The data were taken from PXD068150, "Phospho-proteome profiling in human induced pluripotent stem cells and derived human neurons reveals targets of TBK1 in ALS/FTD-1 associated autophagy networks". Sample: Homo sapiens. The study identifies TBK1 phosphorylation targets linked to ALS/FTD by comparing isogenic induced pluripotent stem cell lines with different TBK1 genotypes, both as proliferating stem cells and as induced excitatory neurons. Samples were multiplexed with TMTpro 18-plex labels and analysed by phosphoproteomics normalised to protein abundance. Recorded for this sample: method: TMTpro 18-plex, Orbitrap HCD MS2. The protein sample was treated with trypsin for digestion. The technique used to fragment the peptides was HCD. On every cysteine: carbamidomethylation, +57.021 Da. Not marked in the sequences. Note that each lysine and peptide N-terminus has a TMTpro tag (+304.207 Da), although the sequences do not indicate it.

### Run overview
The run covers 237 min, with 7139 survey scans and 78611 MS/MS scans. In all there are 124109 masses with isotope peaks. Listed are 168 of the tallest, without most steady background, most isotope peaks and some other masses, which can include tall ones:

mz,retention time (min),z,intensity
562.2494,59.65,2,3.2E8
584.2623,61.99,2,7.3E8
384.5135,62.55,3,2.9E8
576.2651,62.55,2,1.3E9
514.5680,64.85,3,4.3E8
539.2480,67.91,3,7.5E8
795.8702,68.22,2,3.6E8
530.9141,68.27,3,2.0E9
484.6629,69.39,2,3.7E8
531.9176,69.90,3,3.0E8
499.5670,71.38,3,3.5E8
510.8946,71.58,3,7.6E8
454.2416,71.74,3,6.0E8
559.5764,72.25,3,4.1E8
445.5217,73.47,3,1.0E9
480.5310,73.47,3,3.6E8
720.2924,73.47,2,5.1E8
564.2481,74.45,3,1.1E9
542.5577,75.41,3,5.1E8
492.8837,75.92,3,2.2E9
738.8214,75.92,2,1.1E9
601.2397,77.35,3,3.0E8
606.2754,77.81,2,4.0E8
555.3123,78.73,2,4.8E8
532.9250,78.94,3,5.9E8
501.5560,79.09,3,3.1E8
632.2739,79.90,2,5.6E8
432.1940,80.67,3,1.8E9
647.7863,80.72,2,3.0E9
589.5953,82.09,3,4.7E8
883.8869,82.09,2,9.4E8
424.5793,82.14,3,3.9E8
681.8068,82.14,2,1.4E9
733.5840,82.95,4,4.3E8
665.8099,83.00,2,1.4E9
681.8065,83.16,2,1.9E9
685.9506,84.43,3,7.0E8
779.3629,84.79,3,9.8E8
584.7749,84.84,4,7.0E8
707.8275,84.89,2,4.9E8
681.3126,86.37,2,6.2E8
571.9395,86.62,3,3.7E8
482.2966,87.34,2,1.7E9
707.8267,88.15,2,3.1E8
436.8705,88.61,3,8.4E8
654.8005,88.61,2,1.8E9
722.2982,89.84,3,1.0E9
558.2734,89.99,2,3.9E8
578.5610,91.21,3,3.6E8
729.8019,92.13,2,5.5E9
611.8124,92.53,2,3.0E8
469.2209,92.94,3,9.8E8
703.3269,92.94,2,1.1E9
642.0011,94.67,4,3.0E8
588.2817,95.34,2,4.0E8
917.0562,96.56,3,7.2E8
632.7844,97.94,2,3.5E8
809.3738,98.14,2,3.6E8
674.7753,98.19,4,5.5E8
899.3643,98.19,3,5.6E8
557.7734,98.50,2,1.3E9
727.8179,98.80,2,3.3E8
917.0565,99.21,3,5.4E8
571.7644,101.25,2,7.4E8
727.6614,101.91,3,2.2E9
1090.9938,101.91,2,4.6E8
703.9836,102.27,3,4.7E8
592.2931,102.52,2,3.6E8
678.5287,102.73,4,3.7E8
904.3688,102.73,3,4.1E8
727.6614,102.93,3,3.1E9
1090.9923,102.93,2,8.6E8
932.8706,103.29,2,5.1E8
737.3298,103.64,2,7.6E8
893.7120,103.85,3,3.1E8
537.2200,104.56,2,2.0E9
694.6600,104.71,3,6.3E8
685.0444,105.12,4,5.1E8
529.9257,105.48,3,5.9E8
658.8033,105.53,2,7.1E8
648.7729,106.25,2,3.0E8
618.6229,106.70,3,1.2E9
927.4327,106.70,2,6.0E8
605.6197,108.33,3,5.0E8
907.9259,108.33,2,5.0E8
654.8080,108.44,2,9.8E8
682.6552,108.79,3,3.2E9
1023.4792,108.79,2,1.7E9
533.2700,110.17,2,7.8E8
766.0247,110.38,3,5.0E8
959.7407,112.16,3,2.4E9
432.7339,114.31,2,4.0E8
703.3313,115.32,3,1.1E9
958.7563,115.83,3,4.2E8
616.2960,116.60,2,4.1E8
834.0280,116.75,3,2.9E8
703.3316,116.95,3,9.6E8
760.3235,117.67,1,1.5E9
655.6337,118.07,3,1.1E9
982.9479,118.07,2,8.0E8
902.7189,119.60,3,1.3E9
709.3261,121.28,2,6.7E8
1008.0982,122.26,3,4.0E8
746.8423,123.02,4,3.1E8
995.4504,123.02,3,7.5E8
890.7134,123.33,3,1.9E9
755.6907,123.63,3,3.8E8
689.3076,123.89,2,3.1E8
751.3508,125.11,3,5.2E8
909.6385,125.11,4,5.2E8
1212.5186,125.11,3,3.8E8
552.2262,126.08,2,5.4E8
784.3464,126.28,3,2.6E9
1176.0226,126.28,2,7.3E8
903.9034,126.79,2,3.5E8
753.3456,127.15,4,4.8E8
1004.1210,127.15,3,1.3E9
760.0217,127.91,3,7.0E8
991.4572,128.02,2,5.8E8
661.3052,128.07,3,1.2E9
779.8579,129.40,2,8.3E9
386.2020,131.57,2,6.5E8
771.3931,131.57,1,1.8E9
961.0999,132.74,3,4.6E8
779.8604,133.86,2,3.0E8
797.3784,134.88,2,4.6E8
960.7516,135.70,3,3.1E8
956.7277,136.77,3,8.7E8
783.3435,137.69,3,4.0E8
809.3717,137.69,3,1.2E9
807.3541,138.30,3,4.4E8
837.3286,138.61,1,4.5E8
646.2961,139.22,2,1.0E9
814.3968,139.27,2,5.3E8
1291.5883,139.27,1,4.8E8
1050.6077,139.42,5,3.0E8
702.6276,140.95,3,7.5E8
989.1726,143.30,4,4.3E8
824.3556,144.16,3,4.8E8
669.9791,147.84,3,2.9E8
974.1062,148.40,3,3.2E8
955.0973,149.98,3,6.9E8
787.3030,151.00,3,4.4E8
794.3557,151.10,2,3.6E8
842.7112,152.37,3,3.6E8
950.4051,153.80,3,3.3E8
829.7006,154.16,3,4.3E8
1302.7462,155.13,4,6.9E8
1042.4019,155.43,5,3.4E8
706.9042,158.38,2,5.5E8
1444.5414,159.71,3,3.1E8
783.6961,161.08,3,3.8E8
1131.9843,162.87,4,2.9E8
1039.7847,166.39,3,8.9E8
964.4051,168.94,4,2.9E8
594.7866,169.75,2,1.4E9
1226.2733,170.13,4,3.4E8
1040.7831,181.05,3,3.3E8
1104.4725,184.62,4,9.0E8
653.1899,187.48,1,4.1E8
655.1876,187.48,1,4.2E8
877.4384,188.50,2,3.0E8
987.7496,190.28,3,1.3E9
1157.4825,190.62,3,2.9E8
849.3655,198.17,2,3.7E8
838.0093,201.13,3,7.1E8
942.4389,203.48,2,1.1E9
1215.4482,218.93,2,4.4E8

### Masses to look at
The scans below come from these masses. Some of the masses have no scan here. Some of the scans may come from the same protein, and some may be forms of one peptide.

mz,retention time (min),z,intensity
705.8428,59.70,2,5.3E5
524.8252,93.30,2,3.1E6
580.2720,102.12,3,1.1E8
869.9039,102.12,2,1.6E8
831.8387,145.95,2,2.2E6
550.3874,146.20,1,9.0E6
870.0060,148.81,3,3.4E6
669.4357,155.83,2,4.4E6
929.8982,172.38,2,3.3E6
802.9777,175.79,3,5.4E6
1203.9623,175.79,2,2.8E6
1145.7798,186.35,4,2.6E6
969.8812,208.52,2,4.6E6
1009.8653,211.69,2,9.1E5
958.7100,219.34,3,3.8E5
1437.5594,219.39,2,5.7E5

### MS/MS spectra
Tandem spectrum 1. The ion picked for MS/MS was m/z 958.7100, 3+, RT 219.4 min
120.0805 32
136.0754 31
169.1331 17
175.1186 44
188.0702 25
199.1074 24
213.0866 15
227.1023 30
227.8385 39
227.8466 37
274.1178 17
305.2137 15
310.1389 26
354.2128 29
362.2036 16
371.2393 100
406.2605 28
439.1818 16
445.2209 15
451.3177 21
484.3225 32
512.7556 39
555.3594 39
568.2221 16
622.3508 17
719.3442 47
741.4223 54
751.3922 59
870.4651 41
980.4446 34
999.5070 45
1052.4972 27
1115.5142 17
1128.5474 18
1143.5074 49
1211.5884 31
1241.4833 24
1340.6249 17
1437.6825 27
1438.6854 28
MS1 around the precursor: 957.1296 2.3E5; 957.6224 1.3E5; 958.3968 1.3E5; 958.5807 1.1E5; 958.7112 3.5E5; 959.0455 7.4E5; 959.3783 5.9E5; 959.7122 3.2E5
Sequence: TFS[Phospho]ECS[Phospho]YPET[Phospho]EEEGEALPVR (probable)
Labelled peaks: {"120.0805": "immonium F", "136.0754": "immonium Y", "175.1186": "y1", "199.1074": "int. PE-CO", "227.1023": "int. PE", "305.2137": "tag ion", "354.2128": "y3-NH3", "371.2393": "y3", "406.2605": "b1", "484.3225": "y4", "555.3594": "y5", "622.3508": "b3-H3PO4", "719.3442": "y13-H3PO4(2+)", "741.4223": "y7", "751.3922": "b4-H3PO4", "870.4651": "y8", "999.5070": "y9", "1128.5474": "y10", "1211.5884": "y11-H3PO4", "1241.4833": "b7-H3PO4", "1340.6249": "y12-H3PO4", "1437.6825": "y13-H3PO4", "1438.6854": "y13-H3PO4+i"}

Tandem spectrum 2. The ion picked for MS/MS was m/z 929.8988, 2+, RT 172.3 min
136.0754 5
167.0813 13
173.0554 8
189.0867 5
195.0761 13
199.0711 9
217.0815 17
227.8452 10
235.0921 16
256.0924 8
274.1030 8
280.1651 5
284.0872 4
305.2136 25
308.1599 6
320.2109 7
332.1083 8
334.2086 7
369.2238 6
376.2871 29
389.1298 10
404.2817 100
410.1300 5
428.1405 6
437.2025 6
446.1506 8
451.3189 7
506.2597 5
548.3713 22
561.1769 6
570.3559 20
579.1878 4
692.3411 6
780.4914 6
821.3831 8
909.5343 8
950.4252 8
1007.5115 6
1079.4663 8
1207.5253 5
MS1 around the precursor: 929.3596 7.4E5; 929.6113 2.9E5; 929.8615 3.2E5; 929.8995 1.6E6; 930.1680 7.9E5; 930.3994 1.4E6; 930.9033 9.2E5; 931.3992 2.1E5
Sequence: VPS[Phospho]PLEGSEGDGDTD (probable)
Labelled peaks: {"173.0554": "int. GD", "217.0815": "y2-H2O", "235.0921": "y2", "256.0924": "int. EGS-H2O", "274.1030": "int. EGS", "305.2136": "tag ion", "332.1083": "y3-H2O", "376.2871": "a1", "389.1298": "y4-H2O", "404.2817": "b1", "561.1769": "y6-H2O", "570.3559": "b3-H3PO4", "579.1878": "y6", "780.4914": "b5-H3PO4", "909.5343": "b6-H3PO4", "1007.5115": "b6"}

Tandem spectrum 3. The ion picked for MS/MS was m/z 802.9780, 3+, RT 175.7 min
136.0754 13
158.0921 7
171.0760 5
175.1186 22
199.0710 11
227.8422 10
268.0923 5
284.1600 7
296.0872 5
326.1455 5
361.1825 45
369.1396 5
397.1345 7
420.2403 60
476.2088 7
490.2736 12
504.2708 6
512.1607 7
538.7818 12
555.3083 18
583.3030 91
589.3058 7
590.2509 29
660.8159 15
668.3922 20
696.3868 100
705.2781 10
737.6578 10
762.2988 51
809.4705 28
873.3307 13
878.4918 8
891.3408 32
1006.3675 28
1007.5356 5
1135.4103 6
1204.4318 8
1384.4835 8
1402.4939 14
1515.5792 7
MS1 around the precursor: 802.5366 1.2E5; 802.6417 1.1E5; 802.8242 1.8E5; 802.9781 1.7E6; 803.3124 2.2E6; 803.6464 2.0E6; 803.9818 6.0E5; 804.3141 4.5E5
Sequence: DYLLS[Phospho]ES[Phospho]EDEGDNDGER (confident)
Labelled peaks: {"136.0754": "immonium Y", "158.0921": "y1-NH3", "175.1186": "y1", "361.1825": "y3", "420.2403": "b1", "476.2088": "y4", "555.3083": "a2", "583.3030": "b2", "590.2509": "y5", "668.3922": "a3", "696.3868": "b3", "705.2781": "y6", "762.2988": "y7", "809.4705": "b4", "873.3307": "y8-H2O", "878.4918": "b5-H3PO4", "891.3408": "y8", "1006.3675": "y9", "1007.5356": "b6-H3PO4", "1135.4103": "y10", "1204.4318": "y11-H3PO4"}

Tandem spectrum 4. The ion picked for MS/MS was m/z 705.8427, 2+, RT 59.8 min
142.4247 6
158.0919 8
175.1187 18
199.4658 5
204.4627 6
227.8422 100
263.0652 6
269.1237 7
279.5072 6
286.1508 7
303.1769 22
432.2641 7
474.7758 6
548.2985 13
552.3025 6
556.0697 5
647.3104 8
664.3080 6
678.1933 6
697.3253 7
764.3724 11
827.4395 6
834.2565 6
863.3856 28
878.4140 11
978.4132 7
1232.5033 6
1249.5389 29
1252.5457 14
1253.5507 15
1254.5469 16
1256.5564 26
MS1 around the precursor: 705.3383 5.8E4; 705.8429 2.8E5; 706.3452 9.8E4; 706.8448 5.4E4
Sequence: QDSENTEQR (confident)
Labelled peaks: {"158.0919": "y1-NH3", "175.1187": "y1", "286.1508": "y2-NH3", "303.1769": "y2", "548.2985": "b2", "647.3104": "y5", "697.3253": "parent-NH3(2+)", "764.3724": "b4", "863.3856": "y7", "878.4140": "b5", "978.4132": "y8"}

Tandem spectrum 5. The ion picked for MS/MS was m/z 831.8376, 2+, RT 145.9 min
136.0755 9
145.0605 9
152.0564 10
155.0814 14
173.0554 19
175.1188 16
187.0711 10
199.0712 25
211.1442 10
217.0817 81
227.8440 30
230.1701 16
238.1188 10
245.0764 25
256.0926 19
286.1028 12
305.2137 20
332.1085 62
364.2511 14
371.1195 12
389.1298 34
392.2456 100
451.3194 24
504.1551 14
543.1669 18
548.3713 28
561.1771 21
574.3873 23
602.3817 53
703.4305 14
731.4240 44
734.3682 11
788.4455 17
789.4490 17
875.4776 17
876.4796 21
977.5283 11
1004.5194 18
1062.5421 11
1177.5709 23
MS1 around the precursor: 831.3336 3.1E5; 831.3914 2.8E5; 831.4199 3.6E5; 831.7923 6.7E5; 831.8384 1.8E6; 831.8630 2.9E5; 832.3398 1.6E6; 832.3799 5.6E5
Sequence: SPLEGSEGDGDT[Phospho]D (confident)
Labelled peaks: {"145.0605": "int. GS", "173.0554": "int. GD", "187.0711": "int. EG", "211.1442": "int. PL", "217.0817": "y2-H3PO4", "305.2137": "tag ion", "332.1085": "y3-H3PO4", "364.2511": "a1", "389.1298": "y4-H3PO4", "392.2456": "b1", "504.1551": "y5-H3PO4", "561.1771": "y6-H3PO4", "574.3873": "a3", "602.3817": "b3", "703.4305": "a4", "731.4240": "b4", "788.4455": "b5", "875.4776": "b6", "1004.5194": "b7"}

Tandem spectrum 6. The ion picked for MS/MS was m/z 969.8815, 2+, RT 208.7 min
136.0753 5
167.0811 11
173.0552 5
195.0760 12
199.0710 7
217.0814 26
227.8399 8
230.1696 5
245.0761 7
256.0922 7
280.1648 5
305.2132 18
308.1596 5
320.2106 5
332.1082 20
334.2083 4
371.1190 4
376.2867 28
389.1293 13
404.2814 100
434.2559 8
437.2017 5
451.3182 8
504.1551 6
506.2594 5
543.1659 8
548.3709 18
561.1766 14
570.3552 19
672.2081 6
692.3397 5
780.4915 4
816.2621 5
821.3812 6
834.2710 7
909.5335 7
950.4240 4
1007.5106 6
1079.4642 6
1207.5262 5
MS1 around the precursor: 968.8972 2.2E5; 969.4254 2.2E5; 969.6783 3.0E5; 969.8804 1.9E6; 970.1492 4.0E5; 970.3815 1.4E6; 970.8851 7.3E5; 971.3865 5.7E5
Sequence: VPS[Phospho]PLEGSEGDGDT[Phospho]D (confident)
Labelled peaks: {"173.0552": "int. GD", "217.0814": "y2-H3PO4", "305.2132": "tag ion", "332.1082": "y3-H3PO4", "376.2867": "a1", "389.1293": "y4-H3PO4", "404.2814": "b1", "504.1551": "y5-H3PO4", "561.1766": "y6-H3PO4", "570.3552": "b3-H3PO4", "780.4915": "b5-H3PO4", "834.2710": "y9-H3PO4", "909.5335": "b6-H3PO4", "1007.5106": "b6"}

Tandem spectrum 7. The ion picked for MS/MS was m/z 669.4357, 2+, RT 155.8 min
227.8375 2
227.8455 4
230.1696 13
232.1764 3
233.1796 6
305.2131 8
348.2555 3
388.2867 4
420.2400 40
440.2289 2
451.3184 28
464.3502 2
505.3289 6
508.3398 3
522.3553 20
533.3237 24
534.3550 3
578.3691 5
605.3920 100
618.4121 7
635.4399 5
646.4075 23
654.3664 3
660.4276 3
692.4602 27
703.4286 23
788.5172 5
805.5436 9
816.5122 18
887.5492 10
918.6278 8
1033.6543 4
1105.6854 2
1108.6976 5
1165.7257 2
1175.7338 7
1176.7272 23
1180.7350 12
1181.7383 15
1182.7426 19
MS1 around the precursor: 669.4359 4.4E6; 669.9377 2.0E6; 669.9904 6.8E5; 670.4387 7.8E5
Sequence: DLIGIAK (confident)
Labelled peaks: {"305.2131": "tag ion", "420.2400": "b1", "451.3184": "y1", "505.3289": "a2", "522.3553": "y2", "533.3237": "b2", "618.4121": "a3", "635.4399": "y3", "646.4075": "b3", "660.4276": "parent-H2O(2+)", "692.4602": "y4", "703.4286": "b4", "788.5172": "y5-NH3", "805.5436": "y5", "816.5122": "b5", "887.5492": "b6", "918.6278": "y6"}

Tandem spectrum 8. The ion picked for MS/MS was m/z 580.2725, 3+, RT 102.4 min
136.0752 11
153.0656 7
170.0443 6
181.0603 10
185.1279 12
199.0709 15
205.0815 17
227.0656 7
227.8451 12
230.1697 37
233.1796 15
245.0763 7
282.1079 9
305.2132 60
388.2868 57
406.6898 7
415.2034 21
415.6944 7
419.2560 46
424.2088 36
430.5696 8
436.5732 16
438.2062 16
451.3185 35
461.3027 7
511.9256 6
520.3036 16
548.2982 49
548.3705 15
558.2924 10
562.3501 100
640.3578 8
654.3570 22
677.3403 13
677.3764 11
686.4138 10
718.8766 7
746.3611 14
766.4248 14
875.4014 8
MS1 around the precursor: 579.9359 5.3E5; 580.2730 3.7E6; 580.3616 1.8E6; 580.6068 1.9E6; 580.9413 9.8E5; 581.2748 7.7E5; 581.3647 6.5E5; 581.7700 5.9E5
Sequence: NEES[Phospho]EKEDA (confident)
Labelled peaks: {"205.0815": "y2", "305.2132": "tag ion", "419.2560": "b1", "520.3036": "a2", "548.2982": "b2", "654.3570": "b6-H3PO4(2+)", "677.3403": "b3", "677.3764": "int. KED", "718.8766": "b7-H3PO4(2+)", "746.3611": "b4-H3PO4", "766.4248": "y4", "875.4014": "b5-H3PO4"}

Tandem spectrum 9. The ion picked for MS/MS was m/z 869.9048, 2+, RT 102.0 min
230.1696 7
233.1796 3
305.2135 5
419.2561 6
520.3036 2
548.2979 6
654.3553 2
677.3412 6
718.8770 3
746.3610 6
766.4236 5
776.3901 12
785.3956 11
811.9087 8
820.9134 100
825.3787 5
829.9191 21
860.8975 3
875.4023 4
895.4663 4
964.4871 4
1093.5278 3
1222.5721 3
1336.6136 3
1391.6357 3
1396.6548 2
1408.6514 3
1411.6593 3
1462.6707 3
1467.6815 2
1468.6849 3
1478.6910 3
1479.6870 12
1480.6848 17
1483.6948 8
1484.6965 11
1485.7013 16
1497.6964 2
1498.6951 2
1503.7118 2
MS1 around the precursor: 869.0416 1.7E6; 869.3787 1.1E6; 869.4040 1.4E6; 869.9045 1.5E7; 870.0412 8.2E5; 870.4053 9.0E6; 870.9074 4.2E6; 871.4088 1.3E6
Same neutral mass as scan 8, in a different charge state and at about the same time. The peaks in common include scan 8's b1, b2, b3 and y4.
Sequence: NEES[Phospho]EKEDA (confident)
Labelled peaks: {"305.2135": "tag ion", "419.2561": "b1", "520.3036": "a2", "548.2979": "b2", "654.3553": "b6-H3PO4(2+)", "677.3412": "b3", "718.8770": "b7-H3PO4(2+)", "746.3610": "b4-H3PO4", "766.4236": "y4", "776.3901": "b8-H3PO4(2+)", "820.9134": "parent-H3PO4(2+)", "825.3787": "b8(2+)", "860.8975": "parent-H2O(2+)", "875.4023": "b5-H3PO4", "895.4663": "y5", "964.4871": "y6-H3PO4", "1093.5278": "y7-H3PO4", "1222.5721": "y8-H3PO4"}

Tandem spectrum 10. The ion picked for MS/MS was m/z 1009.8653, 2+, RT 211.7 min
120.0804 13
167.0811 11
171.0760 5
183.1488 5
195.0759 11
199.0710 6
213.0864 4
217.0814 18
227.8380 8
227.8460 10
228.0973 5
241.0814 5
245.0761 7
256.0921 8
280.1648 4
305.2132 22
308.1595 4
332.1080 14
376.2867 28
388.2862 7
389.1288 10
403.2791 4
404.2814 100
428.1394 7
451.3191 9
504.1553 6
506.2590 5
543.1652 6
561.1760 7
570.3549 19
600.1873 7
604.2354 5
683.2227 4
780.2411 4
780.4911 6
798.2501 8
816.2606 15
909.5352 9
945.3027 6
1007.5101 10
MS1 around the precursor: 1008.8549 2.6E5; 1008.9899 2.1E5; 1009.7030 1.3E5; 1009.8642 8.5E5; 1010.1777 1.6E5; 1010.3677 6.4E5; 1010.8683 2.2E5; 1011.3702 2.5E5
Sequence: VPS[Phospho]PLEGS[Phospho]EGDGDT[Phospho]D (confident)
Labelled peaks: {"217.0814": "y2-H3PO4", "305.2132": "tag ion", "332.1080": "y3-H3PO4", "376.2867": "a1", "389.1288": "y4-H3PO4", "404.2814": "b1", "504.1553": "y5-H3PO4", "561.1760": "y6-H3PO4", "570.3549": "b3-H3PO4", "604.2354": "int. PS[Phospho]PLE", "780.4911": "b5-H3PO4", "909.5352": "b6-H3PO4", "1007.5101": "b6"}

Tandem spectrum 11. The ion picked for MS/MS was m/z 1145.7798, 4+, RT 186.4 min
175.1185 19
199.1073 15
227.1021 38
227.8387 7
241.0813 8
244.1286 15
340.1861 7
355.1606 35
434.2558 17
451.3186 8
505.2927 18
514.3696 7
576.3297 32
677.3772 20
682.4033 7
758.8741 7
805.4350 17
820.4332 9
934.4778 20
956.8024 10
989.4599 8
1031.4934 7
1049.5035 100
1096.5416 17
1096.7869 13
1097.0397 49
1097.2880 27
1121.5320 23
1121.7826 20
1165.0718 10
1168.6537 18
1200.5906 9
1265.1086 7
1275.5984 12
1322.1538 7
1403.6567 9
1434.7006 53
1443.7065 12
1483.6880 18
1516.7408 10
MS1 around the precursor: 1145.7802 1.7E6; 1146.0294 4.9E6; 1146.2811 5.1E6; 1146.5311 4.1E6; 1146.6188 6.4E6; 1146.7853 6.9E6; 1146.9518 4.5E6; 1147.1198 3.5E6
Sequence: EAATQEDPEQLPELEAHGVS[Phospho]ES[Phospho]EGEERPVAEEEILLR (probable)
Labelled peaks: {"175.1185": "y1", "199.1073": "int. PE-CO", "227.1021": "int. PE", "244.1286": "int. AAT", "340.1861": "int. LPE", "355.1606": "int. PEQ", "434.2558": "b1", "505.2927": "b2", "514.3696": "y4", "576.3297": "b3", "677.3772": "b4", "805.4350": "b5", "820.4332": "y14(2+)", "934.4778": "b6", "1031.4934": "b7-H2O", "1049.5035": "b7", "1097.0397": "b17(2+)", "1168.6537": "y10", "1275.5984": "b9", "1403.6567": "b10", "1483.6880": "y26-H3PO4(2+)", "1516.7408": "b11"}

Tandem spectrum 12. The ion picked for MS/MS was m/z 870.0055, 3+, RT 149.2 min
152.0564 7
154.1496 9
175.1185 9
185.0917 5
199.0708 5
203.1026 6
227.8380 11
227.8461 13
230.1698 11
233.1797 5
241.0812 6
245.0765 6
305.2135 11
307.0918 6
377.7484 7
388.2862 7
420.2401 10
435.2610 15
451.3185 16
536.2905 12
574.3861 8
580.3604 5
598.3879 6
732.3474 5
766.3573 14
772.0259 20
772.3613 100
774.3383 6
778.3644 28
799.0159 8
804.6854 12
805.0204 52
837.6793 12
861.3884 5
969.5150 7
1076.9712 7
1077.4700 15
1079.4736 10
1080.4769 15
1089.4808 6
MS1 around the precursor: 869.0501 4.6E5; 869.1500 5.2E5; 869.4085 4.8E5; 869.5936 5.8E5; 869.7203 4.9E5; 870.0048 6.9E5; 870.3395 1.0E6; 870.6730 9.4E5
Sequence: DENS[Phospho]ES[Phospho]ES[Phospho]DSDDRFK (likely); DENS[Phospho]ESES[Phospho]DS[Phospho]DDRFK (unlikely)
Too few site-determining ions to place the modification firmly.
Labelled peaks, assuming the first: {"305.2135": "tag ion", "377.7484": "y3(2+)", "420.2401": "b1", "435.2610": "y4(2+)", "451.3185": "y1", "536.2905": "y6(2+)", "598.3879": "y2", "732.3474": "b4-H3PO4", "861.3884": "b5-H3PO4"}

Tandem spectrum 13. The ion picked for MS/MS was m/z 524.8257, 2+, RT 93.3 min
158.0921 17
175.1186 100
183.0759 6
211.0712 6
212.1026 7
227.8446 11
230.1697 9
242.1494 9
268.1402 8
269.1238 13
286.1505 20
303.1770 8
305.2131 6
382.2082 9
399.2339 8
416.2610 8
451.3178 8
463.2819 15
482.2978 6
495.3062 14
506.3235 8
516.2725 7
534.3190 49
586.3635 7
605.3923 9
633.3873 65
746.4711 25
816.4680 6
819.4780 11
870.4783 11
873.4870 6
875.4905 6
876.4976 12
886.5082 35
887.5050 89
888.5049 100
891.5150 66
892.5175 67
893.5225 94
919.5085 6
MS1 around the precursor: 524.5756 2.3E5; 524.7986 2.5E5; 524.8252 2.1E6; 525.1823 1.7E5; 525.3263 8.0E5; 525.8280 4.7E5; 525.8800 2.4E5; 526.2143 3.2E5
Sequence: GTAVLQR (confident)
Labelled peaks: {"158.0921": "y1-NH3", "175.1186": "y1", "286.1505": "y2-NH3", "303.1770": "y2", "305.2131": "tag ion", "399.2339": "y3-NH3", "416.2610": "y3", "463.2819": "b2", "506.3235": "a3", "534.3190": "b3", "586.3635": "y5", "605.3923": "a4", "633.3873": "b4", "746.4711": "b5"}

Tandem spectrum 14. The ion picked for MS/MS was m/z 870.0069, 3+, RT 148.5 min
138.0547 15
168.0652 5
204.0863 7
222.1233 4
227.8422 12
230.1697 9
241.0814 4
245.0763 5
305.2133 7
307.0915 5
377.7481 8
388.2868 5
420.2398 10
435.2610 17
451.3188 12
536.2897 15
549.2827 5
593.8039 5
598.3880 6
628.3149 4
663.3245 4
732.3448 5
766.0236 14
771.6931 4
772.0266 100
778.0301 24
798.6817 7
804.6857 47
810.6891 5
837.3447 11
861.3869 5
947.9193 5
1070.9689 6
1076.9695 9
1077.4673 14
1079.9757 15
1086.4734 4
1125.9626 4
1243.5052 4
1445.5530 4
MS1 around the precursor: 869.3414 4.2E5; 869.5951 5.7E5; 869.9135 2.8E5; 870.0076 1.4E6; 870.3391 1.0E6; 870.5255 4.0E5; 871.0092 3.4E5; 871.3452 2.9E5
Sequence: DENS[Phospho]ES[Phospho]ES[Phospho]DSDDRFK (probable)
Labelled peaks: {"305.2133": "tag ion", "377.7481": "y3(2+)", "420.2398": "b1", "435.2610": "y4(2+)", "451.3188": "y1", "536.2897": "y6(2+)", "549.2827": "b2", "593.8039": "y7(2+)", "598.3880": "y2", "628.3149": "y8-H3PO4(2+)", "663.3245": "b3", "732.3448": "b4-H3PO4", "837.3447": "parent-H3PO4(3+)", "861.3869": "b5-H3PO4"}

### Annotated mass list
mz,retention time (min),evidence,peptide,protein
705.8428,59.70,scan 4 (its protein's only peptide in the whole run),QDSENTEQR,DYNC2H1 (rests on one peptide)
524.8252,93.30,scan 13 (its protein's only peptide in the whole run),GTAVLQR,PLXNB2 (rests on one peptide)
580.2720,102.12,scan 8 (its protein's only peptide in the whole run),NEES[Phospho]EKEDA,MRPL1 (rests on one peptide)
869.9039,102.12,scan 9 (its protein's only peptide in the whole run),NEES[Phospho]EKEDA,MRPL1 (rests on one peptide)
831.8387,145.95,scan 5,SPLEGSEGDGDT[Phospho]D,PUS1
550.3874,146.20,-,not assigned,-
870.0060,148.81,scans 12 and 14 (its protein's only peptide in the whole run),DENS[Phospho]ES[Phospho]ES[Phospho]DSDDRFK,DENND2B (rests on one peptide)
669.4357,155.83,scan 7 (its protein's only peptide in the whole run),DLIGIAK,DDX46 (rests on one peptide)
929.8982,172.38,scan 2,VPS[Phospho]PLEGSEGDGDTD,PUS1
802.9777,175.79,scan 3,DYLLS[Phospho]ES[Phospho]EDEGDNDGER,UTP14A
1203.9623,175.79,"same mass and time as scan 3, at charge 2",DYLLS[Phospho]ES[Phospho]EDEGDNDGER,UTP14A
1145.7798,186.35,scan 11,EAATQEDPEQLPELEAHGVS[Phospho]ES[Phospho]EGEERPVAEEEILLR,UTP14A
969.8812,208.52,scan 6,VPS[Phospho]PLEGSEGDGDT[Phospho]D,PUS1
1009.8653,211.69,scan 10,VPS[Phospho]PLEGS[Phospho]EGDGDT[Phospho]D,PUS1
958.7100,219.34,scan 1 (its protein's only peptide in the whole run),TFS[Phospho]ECS[Phospho]YPET[Phospho]EEEGEALPVR,DENND2B (rests on one peptide)
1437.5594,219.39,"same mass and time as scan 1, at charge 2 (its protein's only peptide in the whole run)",TFS[Phospho]ECS[Phospho]YPET[Phospho]EEEGEALPVR,DENND2B (rests on one peptide)

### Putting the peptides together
- Scans 1 and 14: 2 peptides of DENN domain-containing protein 2B (DENND2B, P78524). These scans cover residues 231-250 and 648-662 of its 1137 residues. Scan 12 may belong here too.
- Scans 2, 5, 6 and 10: 2 peptides of Pseudouridylate synthase 1 homolog (PUS1, Q9Y606). These scans cover residues 413-427 of its 427 residues.
- Scans 3 and 11: 2 peptides of U3 small nucleolar RNA-associated protein 14 homolog A (UTP14A, Q9BVJ6). These scans cover residues 25-41 and 386-422 of its 771 residues.